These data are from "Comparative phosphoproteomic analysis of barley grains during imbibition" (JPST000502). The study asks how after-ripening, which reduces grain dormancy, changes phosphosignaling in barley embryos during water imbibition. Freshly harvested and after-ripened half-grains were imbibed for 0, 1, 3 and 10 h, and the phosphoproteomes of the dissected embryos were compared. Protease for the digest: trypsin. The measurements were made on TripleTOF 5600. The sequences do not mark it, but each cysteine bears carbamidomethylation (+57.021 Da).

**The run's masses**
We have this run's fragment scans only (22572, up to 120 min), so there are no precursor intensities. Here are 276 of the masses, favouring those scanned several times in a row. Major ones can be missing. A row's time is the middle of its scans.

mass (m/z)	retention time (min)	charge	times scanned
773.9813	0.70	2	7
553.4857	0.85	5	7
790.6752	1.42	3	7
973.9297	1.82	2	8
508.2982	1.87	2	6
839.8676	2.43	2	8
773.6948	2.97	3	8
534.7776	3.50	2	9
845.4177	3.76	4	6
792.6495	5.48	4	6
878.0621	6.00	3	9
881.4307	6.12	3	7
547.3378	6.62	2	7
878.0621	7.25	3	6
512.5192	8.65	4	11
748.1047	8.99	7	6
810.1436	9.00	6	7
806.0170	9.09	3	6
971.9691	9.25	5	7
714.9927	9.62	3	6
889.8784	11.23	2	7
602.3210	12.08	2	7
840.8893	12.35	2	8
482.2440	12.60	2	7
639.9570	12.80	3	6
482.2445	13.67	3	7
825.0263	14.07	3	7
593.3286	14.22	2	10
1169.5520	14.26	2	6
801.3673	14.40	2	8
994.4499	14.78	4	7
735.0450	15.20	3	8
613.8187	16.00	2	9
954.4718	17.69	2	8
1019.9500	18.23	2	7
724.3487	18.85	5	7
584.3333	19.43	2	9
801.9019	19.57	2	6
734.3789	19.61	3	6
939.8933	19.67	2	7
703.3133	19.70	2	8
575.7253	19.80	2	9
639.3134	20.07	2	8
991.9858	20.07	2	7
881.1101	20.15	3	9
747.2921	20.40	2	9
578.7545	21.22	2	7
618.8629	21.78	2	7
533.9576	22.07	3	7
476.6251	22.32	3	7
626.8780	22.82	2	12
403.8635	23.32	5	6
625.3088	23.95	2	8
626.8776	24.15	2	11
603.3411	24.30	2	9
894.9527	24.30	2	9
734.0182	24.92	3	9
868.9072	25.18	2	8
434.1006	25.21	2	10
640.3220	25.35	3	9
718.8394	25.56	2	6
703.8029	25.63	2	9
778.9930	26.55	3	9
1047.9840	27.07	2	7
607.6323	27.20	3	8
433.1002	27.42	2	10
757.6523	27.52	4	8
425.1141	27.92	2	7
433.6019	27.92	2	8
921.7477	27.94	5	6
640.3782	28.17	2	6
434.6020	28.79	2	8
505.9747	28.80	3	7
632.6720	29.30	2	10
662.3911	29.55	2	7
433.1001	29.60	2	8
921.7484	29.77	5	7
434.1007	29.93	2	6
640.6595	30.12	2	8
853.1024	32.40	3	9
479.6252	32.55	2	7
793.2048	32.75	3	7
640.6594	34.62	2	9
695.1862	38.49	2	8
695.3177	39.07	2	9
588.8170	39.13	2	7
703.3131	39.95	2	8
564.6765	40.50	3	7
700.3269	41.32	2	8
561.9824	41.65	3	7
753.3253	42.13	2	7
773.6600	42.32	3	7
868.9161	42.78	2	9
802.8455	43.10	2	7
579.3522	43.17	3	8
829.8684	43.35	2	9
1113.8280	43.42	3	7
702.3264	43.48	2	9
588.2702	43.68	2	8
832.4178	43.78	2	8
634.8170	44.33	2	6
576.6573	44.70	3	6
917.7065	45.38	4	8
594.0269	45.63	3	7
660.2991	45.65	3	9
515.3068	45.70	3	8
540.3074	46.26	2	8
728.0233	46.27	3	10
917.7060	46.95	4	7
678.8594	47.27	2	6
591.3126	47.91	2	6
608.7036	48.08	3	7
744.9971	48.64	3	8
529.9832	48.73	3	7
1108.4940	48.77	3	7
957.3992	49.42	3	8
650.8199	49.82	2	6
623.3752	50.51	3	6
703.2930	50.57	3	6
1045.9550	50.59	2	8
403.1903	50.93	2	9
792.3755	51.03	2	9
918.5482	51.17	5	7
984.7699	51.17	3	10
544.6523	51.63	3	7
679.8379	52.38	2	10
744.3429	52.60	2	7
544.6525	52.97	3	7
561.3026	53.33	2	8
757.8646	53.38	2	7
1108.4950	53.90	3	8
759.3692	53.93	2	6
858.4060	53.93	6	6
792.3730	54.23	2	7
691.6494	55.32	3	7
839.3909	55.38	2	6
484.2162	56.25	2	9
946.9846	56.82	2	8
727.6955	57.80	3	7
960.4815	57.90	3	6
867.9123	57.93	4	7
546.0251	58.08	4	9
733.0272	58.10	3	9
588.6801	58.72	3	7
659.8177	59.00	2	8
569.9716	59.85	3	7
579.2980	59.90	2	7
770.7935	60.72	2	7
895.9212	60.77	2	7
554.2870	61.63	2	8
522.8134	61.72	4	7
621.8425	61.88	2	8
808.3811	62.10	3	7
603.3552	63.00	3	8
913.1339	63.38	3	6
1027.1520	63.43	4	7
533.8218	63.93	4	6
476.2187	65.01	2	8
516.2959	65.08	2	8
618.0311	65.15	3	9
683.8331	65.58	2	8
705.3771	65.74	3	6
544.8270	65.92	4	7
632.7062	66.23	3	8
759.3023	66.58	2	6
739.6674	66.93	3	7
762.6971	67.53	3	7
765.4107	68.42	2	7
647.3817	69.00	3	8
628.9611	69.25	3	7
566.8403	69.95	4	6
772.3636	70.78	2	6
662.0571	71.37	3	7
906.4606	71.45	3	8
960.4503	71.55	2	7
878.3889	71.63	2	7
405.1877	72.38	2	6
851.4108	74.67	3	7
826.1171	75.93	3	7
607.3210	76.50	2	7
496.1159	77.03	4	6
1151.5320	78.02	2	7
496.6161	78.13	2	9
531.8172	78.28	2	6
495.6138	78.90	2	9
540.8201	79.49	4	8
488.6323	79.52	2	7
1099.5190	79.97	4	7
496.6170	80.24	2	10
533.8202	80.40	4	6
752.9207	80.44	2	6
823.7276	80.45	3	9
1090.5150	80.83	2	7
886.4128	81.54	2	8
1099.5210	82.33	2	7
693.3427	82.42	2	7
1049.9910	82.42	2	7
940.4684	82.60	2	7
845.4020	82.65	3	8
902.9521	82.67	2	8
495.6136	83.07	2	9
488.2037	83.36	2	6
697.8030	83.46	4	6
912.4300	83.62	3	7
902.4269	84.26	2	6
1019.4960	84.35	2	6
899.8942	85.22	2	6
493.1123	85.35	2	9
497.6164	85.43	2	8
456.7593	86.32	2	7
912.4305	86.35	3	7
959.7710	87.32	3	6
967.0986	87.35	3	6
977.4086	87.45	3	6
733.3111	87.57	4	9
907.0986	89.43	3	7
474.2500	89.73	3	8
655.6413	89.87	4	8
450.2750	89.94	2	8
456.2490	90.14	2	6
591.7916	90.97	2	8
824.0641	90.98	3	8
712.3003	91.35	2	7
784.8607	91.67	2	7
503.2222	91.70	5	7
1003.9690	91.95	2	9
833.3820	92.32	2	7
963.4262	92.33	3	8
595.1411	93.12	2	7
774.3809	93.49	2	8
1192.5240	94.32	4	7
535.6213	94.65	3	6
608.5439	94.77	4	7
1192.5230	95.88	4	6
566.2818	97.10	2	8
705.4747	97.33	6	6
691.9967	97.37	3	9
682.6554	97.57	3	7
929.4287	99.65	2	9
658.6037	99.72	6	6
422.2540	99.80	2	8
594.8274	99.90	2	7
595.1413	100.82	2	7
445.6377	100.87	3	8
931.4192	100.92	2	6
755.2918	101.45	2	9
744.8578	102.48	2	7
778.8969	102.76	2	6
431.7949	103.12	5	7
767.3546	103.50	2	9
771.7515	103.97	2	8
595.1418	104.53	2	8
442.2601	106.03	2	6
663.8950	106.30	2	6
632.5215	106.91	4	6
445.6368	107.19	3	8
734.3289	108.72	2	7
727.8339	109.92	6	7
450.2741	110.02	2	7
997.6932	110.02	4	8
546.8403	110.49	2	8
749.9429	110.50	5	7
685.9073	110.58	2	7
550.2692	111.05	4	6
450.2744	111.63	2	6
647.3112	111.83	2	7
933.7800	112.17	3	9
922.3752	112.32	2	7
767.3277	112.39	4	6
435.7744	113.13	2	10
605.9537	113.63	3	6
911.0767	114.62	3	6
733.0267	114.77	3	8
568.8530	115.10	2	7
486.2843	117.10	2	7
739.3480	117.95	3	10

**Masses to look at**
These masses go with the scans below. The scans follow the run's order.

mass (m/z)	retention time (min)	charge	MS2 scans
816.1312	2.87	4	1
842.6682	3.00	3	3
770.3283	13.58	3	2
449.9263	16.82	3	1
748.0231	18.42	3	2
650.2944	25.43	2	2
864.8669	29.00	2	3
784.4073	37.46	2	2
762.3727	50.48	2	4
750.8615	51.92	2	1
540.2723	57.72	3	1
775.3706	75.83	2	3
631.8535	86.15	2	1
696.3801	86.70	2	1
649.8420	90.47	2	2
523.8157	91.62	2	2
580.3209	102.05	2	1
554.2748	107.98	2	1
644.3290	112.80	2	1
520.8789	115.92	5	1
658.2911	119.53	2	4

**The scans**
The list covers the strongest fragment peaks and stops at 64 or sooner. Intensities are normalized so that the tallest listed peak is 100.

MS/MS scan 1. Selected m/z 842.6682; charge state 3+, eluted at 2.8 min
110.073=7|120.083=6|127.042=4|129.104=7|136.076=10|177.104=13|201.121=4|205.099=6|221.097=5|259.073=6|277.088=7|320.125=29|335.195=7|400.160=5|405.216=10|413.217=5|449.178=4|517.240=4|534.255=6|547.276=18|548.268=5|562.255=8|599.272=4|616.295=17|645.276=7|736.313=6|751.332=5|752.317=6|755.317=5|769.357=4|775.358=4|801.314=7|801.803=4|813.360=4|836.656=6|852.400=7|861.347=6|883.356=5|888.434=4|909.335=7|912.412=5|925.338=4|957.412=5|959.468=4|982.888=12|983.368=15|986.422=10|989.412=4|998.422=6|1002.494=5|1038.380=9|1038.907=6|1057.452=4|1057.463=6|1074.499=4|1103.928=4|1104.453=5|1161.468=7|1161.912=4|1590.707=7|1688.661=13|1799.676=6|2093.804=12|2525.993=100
What it could be:
* GFDIEM[Oxidation]ESGDADADAGSKS[Phospho]PDTSK (0.95)
Annotated peaks: y3 335.20, y5 547.28, y9 986.42, y10 1057.45, y16++ 801.31, y17 1688.66, y19++ 982.89, y20 2093.80, y21++ 1103.93, y22++ 1161.47, b2 205.10, b3 320.13, b5 562.26, b20++ 1038.91, y1-H2O 129.10, y6-H3PO4 616.30, y9-H3PO4 888.43, y10-H3PO4 959.47, y11-H3PO4 1074.50, y16-H3PO4++ 752.32, y17-H3PO4 1590.71, y18-H2O 1799.68, y20-H3PO4++ 998.42, y20-H2O++ 1038.38, b11-CH4SO 1104.45, a2 177.10, precursor-H2O+++ 836.66, precursor 2525.99, int. EM[Oxidation] 277.09, Imm-F 120.08

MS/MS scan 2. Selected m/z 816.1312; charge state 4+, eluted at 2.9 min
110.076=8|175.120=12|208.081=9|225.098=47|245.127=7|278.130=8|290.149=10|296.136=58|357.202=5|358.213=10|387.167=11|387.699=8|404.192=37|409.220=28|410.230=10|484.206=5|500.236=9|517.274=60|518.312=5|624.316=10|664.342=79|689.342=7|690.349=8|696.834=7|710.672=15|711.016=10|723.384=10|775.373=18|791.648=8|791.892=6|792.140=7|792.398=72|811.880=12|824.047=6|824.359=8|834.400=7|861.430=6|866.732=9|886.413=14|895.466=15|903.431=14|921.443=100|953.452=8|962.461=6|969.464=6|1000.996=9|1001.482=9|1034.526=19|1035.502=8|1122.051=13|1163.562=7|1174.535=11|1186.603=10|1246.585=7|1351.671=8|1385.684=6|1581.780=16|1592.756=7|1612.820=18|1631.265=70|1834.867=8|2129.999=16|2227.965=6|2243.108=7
What it could be:
* SHALPFLEHVKEEELS[Phospho]GDELEQFINDR (0.99)
Annotated peaks: y1 175.12, y2 290.15, y3 404.19, y4 517.27, y5 664.34, y6 792.40, y7 921.44, y8 1034.53, y9 1163.56, b2 225.10, b3 296.14, b4 409.22, b8 895.47, b19 2227.97, b21+++ 824.05, b22+++ 866.73, b24+++ 953.45, y3-NH3 387.17, y6-NH3 775.37, y6-H2O++ 387.70, y7-H2O 903.43, b18-H3PO4++ 1001.00, b19-H3PO4 2130.00, b20-H3PO4 2243.11, b20-H3PO4++ 1122.05, precursor-H3PO4++++ 791.65, precursor-NH3++++ 811.88, precursor++ 1631.27, int. PF 245.13, int. LPF 358.21, int. ELEQ 500.24, int. PFLEH 624.32, int. PFLEHV 723.38, precursor-H3PO4++++ isotope 791.89, precursor-H3PO4++++ 2nd isotope 792.14

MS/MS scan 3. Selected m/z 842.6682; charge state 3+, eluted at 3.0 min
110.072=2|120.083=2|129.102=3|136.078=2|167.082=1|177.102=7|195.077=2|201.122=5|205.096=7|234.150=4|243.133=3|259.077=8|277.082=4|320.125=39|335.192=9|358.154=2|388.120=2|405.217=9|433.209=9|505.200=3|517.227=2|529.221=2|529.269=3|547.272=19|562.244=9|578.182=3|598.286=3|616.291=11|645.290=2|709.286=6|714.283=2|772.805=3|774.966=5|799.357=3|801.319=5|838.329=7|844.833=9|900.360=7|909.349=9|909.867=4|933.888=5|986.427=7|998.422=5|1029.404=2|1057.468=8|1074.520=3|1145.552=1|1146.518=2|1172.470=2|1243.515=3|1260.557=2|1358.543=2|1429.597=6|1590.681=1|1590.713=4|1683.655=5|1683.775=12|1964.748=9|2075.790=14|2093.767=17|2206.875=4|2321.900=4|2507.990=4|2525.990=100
Same precursor as scan 1 and at about the same time. Shared peaks include scan 1's b3, b5, y3, y5, y9, y10, y16++ and y20.
What it could be:
* GFDIEM[Oxidation]ESGDADADAGSKS[Phospho]PDTSK (0.98)
Annotated peaks: y3 335.19, y5 547.27, y6 714.28, y9 986.43, y10 1057.47, y10++ 529.22, y11 1172.47, y12 1243.52, y13 1358.54, y14 1429.60, y15++ 772.81, y16++ 801.32, y17++ 844.83, y18++ 909.35, y19 1964.75, y20 2093.77, y21 2206.88, y22 2321.90, b2 205.10, b3 320.13, b4 433.21, b5 562.24, b6 709.29, b7 838.33, y1-H2O 129.10, y5-H2O 529.27, y6-H3PO4 616.29, y11-H3PO4 1074.52, y12-H3PO4 1145.55, y13-H3PO4 1260.56, y17-H3PO4 1590.68, y18-H2O++ 900.36, y19-H3PO4++ 933.89, y20-H2O 2075.79, y20-H3PO4++ 998.42, b6-CH4SO 645.29, a2 177.10, precursor 2525.99, int. IE 243.13, Imm-F 120.08

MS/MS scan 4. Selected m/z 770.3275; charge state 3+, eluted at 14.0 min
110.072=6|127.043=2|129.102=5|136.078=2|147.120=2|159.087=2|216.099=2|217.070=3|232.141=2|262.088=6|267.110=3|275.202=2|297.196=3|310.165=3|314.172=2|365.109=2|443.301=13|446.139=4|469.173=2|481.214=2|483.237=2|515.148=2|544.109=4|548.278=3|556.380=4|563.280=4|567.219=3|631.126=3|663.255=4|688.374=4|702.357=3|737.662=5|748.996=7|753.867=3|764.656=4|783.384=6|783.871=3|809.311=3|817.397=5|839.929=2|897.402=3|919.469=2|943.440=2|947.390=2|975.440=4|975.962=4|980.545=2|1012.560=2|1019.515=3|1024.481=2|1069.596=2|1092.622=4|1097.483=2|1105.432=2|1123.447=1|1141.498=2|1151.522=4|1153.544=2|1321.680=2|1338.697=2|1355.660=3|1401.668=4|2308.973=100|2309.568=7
What it could be:
* M[Oxidation]NS[Phospho]DSIYDMSGM[Oxidation]TAHLPAKK (0.85)
* M[Oxidation]NSDS[Phospho]IYDMSGM[Oxidation]TAHLPAKK (0.10)
Too few site-determining ions to place the modification firmly.
Annotated peaks for the first candidate: y2 275.20, y4 443.30, y5 556.38, y9 1012.56, y10 1069.60, y14++ 783.38, y15++ 839.93, b2 262.09, b4 544.11, y1-H2O 129.10, y11-CH4SO 1092.62, y13-CH4SO 1338.70, y18-H3PO4++ 975.44, b4-H3PO4 446.14, b7-H3PO4 809.31, precursor-H3PO4+++ 737.66, precursor-CH4SO+++ 749.00, precursor-NH3+++ 764.66, precursor 2308.97, int. PAK 297.20, Imm-H 110.07, Imm-Y 136.08

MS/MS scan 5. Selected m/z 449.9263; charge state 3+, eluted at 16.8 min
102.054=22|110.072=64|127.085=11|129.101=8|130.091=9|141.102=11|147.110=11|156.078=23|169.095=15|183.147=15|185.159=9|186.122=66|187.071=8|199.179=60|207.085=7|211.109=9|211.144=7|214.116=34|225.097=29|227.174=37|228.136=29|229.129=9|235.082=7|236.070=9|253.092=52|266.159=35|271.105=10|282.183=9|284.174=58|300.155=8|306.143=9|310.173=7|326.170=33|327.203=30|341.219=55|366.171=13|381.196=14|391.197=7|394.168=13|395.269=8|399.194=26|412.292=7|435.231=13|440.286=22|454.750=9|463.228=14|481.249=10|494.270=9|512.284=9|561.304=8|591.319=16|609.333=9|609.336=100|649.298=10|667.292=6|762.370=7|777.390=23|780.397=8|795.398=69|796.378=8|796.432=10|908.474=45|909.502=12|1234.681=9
What it could be:
* IINVIGEPIDHK (0.99)
Annotated peaks: y1 147.11, y2 284.17, y3 399.19, y4 512.28, y5 609.34, y7 795.40, y8 908.47, y8++ 454.75, y10++ 561.30, y11 1234.68, b2 227.17, b3 341.22, b4 440.29, y2-H2O 266.16, y4-H2O 494.27, y5-H2O 591.32, y7-H2O 777.39, y11-NH3++ 609.33, a2 199.18, a4 412.29, int. GE 187.07, int. PI 211.14, int. DH-CO 225.10, int. IN 228.14, int. DH 253.09, int. IGE 300.16, int. PID 326.17, int. INV 327.20, int. PIDH 463.23, Imm-E 102.05, Imm-H 110.07

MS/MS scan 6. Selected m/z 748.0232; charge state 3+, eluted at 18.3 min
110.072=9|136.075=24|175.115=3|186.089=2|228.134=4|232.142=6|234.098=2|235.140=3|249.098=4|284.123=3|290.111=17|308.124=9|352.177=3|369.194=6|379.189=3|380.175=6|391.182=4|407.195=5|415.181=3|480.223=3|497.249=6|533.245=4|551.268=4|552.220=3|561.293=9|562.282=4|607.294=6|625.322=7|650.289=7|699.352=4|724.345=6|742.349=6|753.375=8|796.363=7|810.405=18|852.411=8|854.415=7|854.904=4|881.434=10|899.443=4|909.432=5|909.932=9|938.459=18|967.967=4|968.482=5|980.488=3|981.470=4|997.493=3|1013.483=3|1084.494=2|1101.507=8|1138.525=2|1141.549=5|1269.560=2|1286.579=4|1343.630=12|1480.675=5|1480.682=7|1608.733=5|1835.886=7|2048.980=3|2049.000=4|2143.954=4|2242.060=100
What it could be:
* GSYVQVQHGGQYGAGQQQHGR (0.99)
Annotated peaks: y2 232.14, y3 369.19, y4 497.25, y5 625.32, y6 753.38, y7 810.41, y8 881.43, y9 938.46, y10 1101.51, y10++ 551.27, y12 1286.58, y13 1343.63, y14 1480.68, y15 1608.73, y16++ 854.42, y17 1835.89, y18++ 967.97, b3 308.12, b4 407.20, b8 899.44, b10 1013.48, b11 1141.55, y3-NH3 352.18, y4-NH3 480.22, y10-NH3 1084.49, y12-NH3 1269.56, y15-NH3++ 796.36, y17-NH3++ 909.93, b3-H2O 290.11, precursor-NH3+++ 742.35, precursor 2242.06, int. GQ 186.09, int. VQ 228.13, Imm-H 110.07, Imm-Y 136.08

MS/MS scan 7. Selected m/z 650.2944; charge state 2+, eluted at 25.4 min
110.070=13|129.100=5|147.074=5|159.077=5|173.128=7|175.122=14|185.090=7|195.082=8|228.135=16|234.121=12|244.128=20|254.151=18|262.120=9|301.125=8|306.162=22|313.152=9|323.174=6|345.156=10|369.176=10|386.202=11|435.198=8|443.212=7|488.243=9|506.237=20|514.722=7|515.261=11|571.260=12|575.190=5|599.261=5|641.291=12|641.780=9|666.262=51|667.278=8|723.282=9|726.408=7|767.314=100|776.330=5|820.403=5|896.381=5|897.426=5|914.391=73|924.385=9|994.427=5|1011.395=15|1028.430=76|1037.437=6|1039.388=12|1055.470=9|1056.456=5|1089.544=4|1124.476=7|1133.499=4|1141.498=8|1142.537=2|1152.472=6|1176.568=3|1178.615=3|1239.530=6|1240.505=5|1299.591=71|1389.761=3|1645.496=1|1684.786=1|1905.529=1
What it could be:
* ASINFTCAEMR (0.65)
* ASLNFTCAEMR (0.35)
Leucine and isoleucine cannot be told apart here.
Annotated peaks for the first candidate: y1 175.12, y2 306.16, y3 435.20, y4 506.24, y5 666.26, y6 767.31, y7 914.39, y8 1028.43, y8++ 514.72, y9 1141.50, y9++ 571.26, b2 159.08, b4 386.20, b9 994.43, y7-H2O 896.38, y8-NH3 1011.40, y9-NH3 1124.48, b3-H2O 254.15, b4-NH3 369.18, b5-H2O 515.26, b7-H2O 776.33, precursor-H2O++ 641.29, precursor-NH3++ 641.78, int. IN 228.14, int. NF-CO 234.12, int. NF 262.12

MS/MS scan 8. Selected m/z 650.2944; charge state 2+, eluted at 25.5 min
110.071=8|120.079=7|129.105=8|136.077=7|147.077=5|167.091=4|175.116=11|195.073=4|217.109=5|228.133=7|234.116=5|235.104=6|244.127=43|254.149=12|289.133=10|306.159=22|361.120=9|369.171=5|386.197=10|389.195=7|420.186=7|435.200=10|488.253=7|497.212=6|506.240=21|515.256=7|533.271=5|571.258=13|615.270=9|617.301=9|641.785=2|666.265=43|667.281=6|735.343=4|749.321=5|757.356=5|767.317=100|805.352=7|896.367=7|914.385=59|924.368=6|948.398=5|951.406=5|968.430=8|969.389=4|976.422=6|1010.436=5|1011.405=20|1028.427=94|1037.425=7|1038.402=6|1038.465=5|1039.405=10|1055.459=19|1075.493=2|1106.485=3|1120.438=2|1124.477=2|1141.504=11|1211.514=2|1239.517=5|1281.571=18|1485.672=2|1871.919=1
What it could be:
* ASINFTCAEMR (0.65)
* ASLNFTCAEMR (0.35)
Leucine and isoleucine cannot be told apart here.
Annotated peaks for the first candidate: y1 175.12, y2 306.16, y3 435.20, y4 506.24, y5 666.27, y6 767.32, y7 914.39, y8 1028.43, y9 1141.50, y9++ 571.26, b5 533.27, y2-NH3 289.13, y7-H2O 896.37, y8-NH3 1011.41, y9-NH3 1124.48, y10-NH3 1211.51, b3-H2O 254.15, b4-NH3 369.17, b5-H2O 515.26, b9-H2O 976.42, precursor-NH3++ 641.79, int. IN 228.13, int. CAE 361.12, Imm-F 120.08

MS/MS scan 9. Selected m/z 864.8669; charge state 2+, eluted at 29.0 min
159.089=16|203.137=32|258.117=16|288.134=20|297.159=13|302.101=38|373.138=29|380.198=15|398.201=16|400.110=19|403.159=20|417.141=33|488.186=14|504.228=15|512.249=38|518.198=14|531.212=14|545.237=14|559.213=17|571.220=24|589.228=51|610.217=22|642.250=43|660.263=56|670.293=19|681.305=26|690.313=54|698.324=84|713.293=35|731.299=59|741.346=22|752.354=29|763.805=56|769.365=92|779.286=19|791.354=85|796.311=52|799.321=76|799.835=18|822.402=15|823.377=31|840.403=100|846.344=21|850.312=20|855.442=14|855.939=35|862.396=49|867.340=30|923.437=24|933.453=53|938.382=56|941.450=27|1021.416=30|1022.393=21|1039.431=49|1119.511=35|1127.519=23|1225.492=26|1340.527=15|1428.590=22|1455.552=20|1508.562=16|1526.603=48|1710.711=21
What it could be:
* VGS[Phospho]ATNWAATWDDAAI (0.65)
* VGSAT[Phospho]NWAATWDDAAI (0.35)
Too few site-determining ions to place the modification firmly.
Annotated peaks for the first candidate: y2 203.14, y5 504.23, y6 690.31, y7 791.35, y8 862.40, y10 1119.51, b6 610.22, b7 796.31, b8 867.34, b9 938.38, b10 1039.43, b11 1225.49, b12 1340.53, b13 1455.55, b14 1526.60, b4-H3PO4 297.16, b5-H3PO4 398.20, b6-H3PO4 512.25, b7-H3PO4 698.32, b7-NH3 779.29, b8-H3PO4 769.37, b8-NH3 850.31, b9-H3PO4 840.40, b10-H3PO4 941.45, b10-H2O 1021.42, b10-NH3 1022.39, b11-H3PO4 1127.52, b14-H3PO4 1428.59, b14-H2O 1508.56, int. TW 288.13, int. DDA 302.10, int. DDAA 373.14, int. TWD 403.16, int. WDD 417.14, Imm-W 159.09

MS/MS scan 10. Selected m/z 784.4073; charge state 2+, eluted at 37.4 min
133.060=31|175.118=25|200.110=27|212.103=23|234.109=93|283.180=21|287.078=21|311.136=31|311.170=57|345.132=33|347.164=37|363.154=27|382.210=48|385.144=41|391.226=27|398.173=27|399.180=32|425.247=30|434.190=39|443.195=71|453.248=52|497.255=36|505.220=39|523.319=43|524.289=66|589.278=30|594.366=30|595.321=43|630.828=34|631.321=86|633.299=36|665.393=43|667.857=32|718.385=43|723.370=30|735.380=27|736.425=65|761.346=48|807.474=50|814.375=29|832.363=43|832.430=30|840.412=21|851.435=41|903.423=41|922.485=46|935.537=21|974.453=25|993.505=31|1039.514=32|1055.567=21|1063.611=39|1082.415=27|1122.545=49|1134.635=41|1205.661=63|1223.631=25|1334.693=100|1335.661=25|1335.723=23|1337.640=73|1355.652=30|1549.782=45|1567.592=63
What it could be:
* VIPGGVAAAAQQAAETN (0.99)
Annotated peaks: y1 133.06, y2 234.11, y3 363.15, y4 434.19, y5 505.22, y7 761.35, y9 903.42, y10 974.45, y15 1355.65, b6 523.32, b7 594.37, b8 665.39, b9 736.43, b10 807.47, b11 935.54, b12 1063.61, b13 1134.64, b14 1205.66, b15 1334.69, y8-H2O 814.38, y15-H2O 1337.64, int. PGG 212.10, int. PGGV 311.17, int. PGGVA 382.21, int. PGGVAA 453.25

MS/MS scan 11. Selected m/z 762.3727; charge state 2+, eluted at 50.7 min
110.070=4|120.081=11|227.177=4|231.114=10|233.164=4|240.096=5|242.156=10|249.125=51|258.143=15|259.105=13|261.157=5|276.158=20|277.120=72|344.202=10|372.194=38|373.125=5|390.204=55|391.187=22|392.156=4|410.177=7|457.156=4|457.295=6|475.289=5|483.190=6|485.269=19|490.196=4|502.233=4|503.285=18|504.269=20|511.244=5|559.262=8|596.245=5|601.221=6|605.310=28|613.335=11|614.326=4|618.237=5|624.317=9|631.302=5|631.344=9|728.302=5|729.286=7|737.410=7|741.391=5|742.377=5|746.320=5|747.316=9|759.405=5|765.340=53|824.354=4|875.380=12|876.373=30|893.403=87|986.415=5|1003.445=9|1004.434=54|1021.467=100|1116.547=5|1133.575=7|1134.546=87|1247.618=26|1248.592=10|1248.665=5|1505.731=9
What it could be:
* EFLLQQCTLDEK (0.99)
Annotated peaks: y2 276.16, y3 391.19, y4 504.27, y5 605.31, y6 765.34, y7 893.40, y8 1021.47, y8++ 511.24, y9 1134.55, y10 1247.62, y10++ 624.32, b2 277.12, b3 390.20, b4 503.29, b5 631.34, b6 759.41, b9 1133.58, b10 1248.59, y2-H2O 258.14, y7-H2O 875.38, y7-NH3 876.37, y8-NH3 1004.43, y8-H2O++ 502.23, y9-NH3++ 559.26, b2-H2O 259.11, b3-H2O 372.19, b4-H2O 485.27, b5-H2O 613.34, b5-NH3 614.33, b6-H2O 741.39, b6-NH3 742.38, b8-NH3 1003.45, b9-NH3 1116.55, a2 249.13, a4 475.29, int. LL 227.18, int. CTLD 490.20, Imm-F 120.08

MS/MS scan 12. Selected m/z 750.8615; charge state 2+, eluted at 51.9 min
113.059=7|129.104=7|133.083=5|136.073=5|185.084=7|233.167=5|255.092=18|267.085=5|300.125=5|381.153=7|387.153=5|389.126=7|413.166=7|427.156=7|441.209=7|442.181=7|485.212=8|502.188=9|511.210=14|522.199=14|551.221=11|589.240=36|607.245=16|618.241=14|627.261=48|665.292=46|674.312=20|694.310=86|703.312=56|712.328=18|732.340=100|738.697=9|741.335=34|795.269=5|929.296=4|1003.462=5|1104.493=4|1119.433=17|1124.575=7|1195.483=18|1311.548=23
What it could be: no confident match

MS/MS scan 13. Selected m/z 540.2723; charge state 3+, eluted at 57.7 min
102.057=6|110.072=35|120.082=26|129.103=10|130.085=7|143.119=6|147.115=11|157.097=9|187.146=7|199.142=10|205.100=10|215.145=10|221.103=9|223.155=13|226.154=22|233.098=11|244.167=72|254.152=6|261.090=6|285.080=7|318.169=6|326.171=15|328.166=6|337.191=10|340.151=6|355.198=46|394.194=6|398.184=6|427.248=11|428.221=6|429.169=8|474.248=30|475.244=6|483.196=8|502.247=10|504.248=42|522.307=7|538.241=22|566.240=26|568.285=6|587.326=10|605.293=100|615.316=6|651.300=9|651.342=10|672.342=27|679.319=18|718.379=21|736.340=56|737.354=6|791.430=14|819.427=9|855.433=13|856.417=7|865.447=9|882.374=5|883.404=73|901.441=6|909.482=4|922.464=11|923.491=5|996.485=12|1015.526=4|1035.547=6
What it could be:
* EGLM[Oxidation]HIGFITMEPK (0.99)
Annotated peaks: y1 147.12, y2 244.17, y4 504.25, y5 605.29, y6 718.38, y7 865.45, y8 922.46, y9 1035.55, b8 901.44, y1-H2O 129.10, y1-NH3 130.09, y2-H2O 226.15, y3-H2O 355.20, b5-H2O 566.24, b6-H2O 679.32, b7-H2O 736.34, b8-H2O 883.40, b9-H2O 996.49, a1 102.06, int. ME 261.09, int. LM[Oxidation]H 398.18, Imm-H 110.07, Imm-F 120.08

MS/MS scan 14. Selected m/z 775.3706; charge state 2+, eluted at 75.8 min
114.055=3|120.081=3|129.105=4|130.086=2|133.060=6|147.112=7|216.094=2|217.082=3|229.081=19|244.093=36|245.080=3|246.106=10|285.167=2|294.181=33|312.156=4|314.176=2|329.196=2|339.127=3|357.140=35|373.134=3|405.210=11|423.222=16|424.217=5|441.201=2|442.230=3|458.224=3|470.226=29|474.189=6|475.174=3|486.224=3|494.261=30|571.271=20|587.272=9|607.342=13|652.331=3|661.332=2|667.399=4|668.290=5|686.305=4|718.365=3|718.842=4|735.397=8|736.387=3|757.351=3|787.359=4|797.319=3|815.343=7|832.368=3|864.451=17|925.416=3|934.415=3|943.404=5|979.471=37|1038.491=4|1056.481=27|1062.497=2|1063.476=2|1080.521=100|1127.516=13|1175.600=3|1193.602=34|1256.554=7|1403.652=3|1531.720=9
What it could be:
* [Acetyl]-ADQLTDEQIAEFK (0.99)
Annotated peaks: y1 147.11, y2 294.18, y3 423.22, y4 494.26, y5 607.34, y6 735.40, y7 864.45, y8 979.47, y9 1080.52, y10 1193.60, y11++ 661.33, y12++ 718.84, b1 114.06, b2 229.08, b3 357.14, b4 470.23, b5 571.27, b6 686.31, b7 815.34, b8 943.40, b9 1056.48, b10 1127.52, b11 1256.55, b12 1403.65, y1-NH3 130.09, y3-H2O 405.21, y6-NH3 718.37, y7-NH3++ 424.22, y9-H2O 1062.50, y9-NH3 1063.48, y10-H2O 1175.60, y11-H2O++ 652.33, b3-H2O 339.13, b6-H2O 668.29, b7-H2O 797.32, b9-H2O 1038.49, a4 442.23, int. TD 217.08, int. DQ 244.09, int. DEQ 373.13, int. DQLT 458.22, Imm-F 120.08

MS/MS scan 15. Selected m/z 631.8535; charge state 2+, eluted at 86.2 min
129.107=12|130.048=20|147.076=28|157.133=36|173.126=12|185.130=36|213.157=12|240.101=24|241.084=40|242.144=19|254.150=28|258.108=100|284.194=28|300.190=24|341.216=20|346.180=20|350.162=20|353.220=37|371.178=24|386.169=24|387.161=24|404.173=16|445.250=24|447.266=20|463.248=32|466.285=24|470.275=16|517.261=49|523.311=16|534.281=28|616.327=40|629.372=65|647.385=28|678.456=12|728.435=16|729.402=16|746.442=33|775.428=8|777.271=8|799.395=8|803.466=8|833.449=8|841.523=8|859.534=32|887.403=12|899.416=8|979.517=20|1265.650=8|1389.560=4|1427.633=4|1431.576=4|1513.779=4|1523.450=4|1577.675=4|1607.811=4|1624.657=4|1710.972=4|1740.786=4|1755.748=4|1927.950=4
What it could be:
* AIVYSIVLQEQ (0.99)
Annotated peaks: y1 147.08, y3 404.17, y4 517.26, y5 616.33, y6 729.40, y8 979.52, b2 185.13, b3 284.19, b4 447.27, b6 647.39, b7 746.44, b8 859.53, y1-NH3 130.05, y2-H2O 258.11, y3-H2O 386.17, b6-H2O 629.37, b7-H2O 728.44, b8-H2O 841.52, a2 157.13, int. IV 213.16, int. SIV 300.19, int. VLQ 341.22

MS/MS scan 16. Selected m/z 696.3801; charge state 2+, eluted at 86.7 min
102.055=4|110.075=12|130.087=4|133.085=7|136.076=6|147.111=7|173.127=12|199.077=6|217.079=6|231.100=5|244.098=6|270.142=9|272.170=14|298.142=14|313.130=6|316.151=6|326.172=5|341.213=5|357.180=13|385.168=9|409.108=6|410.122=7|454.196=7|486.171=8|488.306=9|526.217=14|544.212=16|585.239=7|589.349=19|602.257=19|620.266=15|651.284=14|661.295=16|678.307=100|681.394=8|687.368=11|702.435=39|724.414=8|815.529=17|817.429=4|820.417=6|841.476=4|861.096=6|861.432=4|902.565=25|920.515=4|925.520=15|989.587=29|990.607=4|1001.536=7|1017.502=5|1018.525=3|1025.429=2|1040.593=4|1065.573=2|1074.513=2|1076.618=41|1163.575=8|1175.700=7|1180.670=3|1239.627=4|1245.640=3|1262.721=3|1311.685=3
What it could be:
* ESVSSSILTEVIK (0.90)
Annotated peaks: y1 147.11, y4 488.31, y5 589.35, y6 702.44, y7 815.53, y8 902.57, y9 989.59, y10 1076.62, y11 1175.70, y12 1262.72, b2 217.08, b3 316.15, b12 1245.64, y1-NH3 130.09, b3-H2O 298.14, b4-H2O 385.17, a1 102.06, precursor-H2O++ 687.37

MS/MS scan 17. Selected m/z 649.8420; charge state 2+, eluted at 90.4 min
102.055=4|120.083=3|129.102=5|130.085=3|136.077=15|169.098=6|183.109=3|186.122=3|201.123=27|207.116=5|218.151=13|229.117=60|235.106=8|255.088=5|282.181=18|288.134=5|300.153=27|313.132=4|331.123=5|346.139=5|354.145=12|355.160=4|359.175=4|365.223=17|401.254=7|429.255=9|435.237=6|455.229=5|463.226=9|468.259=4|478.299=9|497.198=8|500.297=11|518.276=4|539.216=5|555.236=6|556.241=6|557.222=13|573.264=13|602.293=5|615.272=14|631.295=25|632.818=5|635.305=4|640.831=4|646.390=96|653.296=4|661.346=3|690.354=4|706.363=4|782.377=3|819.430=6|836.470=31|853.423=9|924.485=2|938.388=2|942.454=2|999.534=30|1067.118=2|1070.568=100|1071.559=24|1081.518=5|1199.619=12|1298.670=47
What it could be:
* VEAYW[Trp->Kynurenin]PALFAK (0.90)
Annotated peaks: y2 218.15, y3 365.22, y4 478.30, y6 646.39, y7 836.47, y8 999.53, y9 1070.57, y10 1199.62, b2 229.12, b3 300.15, b4 463.23, b5 653.30, b9 1081.52, y1-H2O 129.10, y1-NH3 130.09, y7-NH3 819.43, a2 201.12, precursor-H2O++ 640.83, int. PA 169.10, int. PAL 282.18, int. W[Trp->Kynurenin]P 288.13, int. YW[Trp->Kynurenin] 354.15, int. W[Trp->Kynurenin]PA 359.18, Imm-E 102.06, Imm-F 120.08, Imm-Y 136.08

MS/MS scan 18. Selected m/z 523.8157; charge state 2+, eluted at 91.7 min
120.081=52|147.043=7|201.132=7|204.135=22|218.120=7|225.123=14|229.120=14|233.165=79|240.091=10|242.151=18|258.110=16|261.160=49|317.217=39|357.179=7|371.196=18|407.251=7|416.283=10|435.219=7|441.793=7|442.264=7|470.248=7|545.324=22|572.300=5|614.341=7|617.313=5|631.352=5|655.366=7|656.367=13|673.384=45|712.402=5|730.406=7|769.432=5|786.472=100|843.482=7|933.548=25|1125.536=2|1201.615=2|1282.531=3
What it could be:
* LFLQEVLGK (0.99)
Annotated peaks: y2 204.14, y3 317.22, y4 416.28, y5 545.32, y6 673.38, y7 786.47, y8 933.55, b2 261.16, b5 631.35, b6 730.41, b7 843.48, y6-H2O 655.37, y6-NH3 656.37, y7-NH3 769.43, b6-H2O 712.40, a2 233.17, int. LQ 242.15, Imm-F 120.08

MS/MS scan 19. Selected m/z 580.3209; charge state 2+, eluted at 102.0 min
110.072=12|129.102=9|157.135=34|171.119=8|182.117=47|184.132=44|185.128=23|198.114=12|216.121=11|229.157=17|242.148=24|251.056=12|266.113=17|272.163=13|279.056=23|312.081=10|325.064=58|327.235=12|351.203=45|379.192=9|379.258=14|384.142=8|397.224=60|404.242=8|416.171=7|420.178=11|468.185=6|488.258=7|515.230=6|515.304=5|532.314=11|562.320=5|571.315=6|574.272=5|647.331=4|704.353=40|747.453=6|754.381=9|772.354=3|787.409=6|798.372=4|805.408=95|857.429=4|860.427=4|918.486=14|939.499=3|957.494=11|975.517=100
What it could be:
* ALGLTGDQTVGK (0.99)
Annotated peaks: y5 532.31, y6 647.33, y7 704.35, y8 805.41, y9 918.49, y10 975.52, y10++ 488.26, b2 185.13, b3 242.15, b9 857.43, y1-H2O 129.10, y8-H2O 787.41, y10-H2O 957.49, a2 157.14, precursor-H2O++ 571.32

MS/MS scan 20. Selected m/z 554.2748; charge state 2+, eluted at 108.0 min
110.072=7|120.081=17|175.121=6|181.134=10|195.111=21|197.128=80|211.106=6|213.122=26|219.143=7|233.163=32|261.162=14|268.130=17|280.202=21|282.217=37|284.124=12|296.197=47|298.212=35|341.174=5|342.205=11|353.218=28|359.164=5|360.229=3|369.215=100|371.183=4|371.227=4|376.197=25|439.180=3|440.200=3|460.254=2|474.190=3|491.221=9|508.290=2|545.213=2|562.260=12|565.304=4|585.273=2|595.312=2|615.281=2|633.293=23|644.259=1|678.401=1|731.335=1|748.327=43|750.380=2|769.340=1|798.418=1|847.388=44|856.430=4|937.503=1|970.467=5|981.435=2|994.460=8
What it could be:
* LFVDAADGSGR (0.99)
Annotated peaks: y1 175.12, y4 376.20, y5 491.22, y6 562.26, y7 633.29, y8 748.33, y9 847.39, y10 994.46, b2 261.16, b3 360.23, y4-NH3 359.16, y5-NH3 474.19, y7-H2O 615.28, a2 233.16, Imm-F 120.08

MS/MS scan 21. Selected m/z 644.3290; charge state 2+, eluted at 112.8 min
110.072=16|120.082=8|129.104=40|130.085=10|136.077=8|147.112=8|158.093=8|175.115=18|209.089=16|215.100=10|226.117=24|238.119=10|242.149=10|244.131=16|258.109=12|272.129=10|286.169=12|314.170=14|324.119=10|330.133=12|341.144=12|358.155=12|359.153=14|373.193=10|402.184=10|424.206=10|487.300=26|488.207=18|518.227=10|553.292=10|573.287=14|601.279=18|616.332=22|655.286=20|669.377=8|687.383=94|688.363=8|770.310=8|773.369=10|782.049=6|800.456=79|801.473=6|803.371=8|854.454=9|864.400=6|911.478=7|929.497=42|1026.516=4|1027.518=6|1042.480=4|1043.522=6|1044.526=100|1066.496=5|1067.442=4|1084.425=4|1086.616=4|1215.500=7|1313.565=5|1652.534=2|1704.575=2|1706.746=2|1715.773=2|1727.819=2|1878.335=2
What it could be:
* DKDELAELQAR (0.99)
Annotated peaks: y1 175.12, y4 487.30, y5 616.33, y6 687.38, y7 800.46, y8 929.50, y9 1044.53, b2 244.13, b3 359.15, b4 488.21, b5 601.28, b9 1042.48, y1-NH3 158.09, y6-H2O 669.38, y8-H2O 911.48, y9-H2O 1026.52, y9-NH3 1027.52, b2-H2O 226.12, b3-H2O 341.14, b6-NH3 655.29, a5 573.29, int. LQ 242.15, int. ELA 314.17

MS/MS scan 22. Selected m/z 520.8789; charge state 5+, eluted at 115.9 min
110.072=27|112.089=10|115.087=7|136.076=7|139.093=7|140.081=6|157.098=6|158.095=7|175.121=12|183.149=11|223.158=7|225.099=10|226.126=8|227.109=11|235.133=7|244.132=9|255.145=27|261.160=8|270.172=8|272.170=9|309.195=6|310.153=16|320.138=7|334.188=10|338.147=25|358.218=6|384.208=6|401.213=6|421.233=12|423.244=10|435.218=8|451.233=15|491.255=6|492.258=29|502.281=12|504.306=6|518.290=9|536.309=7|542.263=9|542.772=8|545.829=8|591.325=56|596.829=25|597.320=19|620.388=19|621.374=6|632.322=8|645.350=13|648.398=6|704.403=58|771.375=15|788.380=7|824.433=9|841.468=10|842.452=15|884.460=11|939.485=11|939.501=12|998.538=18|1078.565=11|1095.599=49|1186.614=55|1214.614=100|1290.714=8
What it could be:
* RSRS[Phospho]PPRPSLPPPPPIGSSRPER (0.70)
* RS[Phospho]RSPPRPSLPPPPPIGSSRPER (0.20)
Too few site-determining ions to place the modification firmly.
Annotated peaks for the first candidate: y1 175.12, y3 401.21, y9 998.54, y10 1095.60, y11++ 596.83, y12++ 645.35, y16++ 842.45, b10 1214.61, y1-NH3 158.10, y7-NH3 771.38, y8-NH3 884.46, y9-NH3++ 491.26, y10-NH3 1078.57, b2-H2O 226.13, b2-NH3 227.11, b4-H3PO4++ 235.13, b9-H3PO4++ 502.28, b9-H2O++ 542.26, b13-H3PO4++ 704.40, a10 1186.61

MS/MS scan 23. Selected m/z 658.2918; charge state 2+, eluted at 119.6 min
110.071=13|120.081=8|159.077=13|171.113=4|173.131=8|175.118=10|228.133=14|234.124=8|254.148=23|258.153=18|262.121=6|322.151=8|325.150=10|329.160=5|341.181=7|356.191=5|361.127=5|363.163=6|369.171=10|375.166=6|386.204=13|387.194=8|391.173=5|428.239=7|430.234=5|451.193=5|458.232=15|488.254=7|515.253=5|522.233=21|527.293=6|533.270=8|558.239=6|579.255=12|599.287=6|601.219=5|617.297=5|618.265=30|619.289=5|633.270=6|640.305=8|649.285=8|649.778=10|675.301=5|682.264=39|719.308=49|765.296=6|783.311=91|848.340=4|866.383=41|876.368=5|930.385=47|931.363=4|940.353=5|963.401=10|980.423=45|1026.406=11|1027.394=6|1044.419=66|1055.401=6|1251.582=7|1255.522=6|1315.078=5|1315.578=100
What it could be:
* ASINFTCAEM[Oxidation]R (0.65)
* ASLNFTCAEM[Oxidation]R (0.35)
Leucine and isoleucine cannot be told apart here.
Annotated peaks for the first candidate: y1 175.12, y2 322.15, y3 451.19, y4 522.23, y5 682.26, y6 783.31, y7 930.39, y8 1044.42, y9++ 579.26, b2 159.08, b4 386.20, b5 533.27, y2-CH4SO 258.15, y4-CH4SO 458.23, y5-CH4SO 618.27, y6-CH4SO 719.31, y6-H2O 765.30, y7-CH4SO 866.38, y8-CH4SO 980.42, y8-H2O 1026.41, y8-NH3 1027.39, b3-H2O 254.15, b4-NH3 369.17, b5-H2O 515.25, b6-NH3 617.30, precursor-H2O++ 649.29, precursor-NH3++ 649.78, precursor 1315.58, int. IN 228.13, int. NFT 363.16, Imm-F 120.08

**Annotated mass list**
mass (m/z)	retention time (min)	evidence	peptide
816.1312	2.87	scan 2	SHALPFLEHVKEEELS[Phospho]GDELEQFINDR
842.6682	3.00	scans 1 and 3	GFDIEM[Oxidation]ESGDADADAGSKS[Phospho]PDTSK
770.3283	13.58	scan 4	M[Oxidation]NS[Phospho]DSIYDMSGM[Oxidation]TAHLPAKK (site uncertain)
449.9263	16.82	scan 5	IINVIGEPIDHK
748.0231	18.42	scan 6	GSYVQVQHGGQYGAGQQQHGR
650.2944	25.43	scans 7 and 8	ASINFTCAEMR (I or L uncertain)
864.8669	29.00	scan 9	VGS[Phospho]ATNWAATWDDAAI (site uncertain)
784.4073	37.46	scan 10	VIPGGVAAAAQQAAETN
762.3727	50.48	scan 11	EFLLQQCTLDEK
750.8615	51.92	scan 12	unassigned
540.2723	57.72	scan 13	EGLM[Oxidation]HIGFITMEPK
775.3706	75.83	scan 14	[Acetyl]-ADQLTDEQIAEFK
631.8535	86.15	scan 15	AIVYSIVLQEQ
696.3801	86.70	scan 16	ESVSSSILTEVIK
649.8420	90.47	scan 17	VEAYW[Trp->Kynurenin]PALFAK
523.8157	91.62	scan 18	LFLQEVLGK
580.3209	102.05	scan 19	ALGLTGDQTVGK
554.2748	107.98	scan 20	LFVDAADGSGR
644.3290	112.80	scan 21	DKDELAELQAR
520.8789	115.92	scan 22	RSRS[Phospho]PPRPSLPPPPPIGSSRPER (site uncertain)
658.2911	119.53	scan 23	ASINFTCAEM[Oxidation]R (I or L uncertain)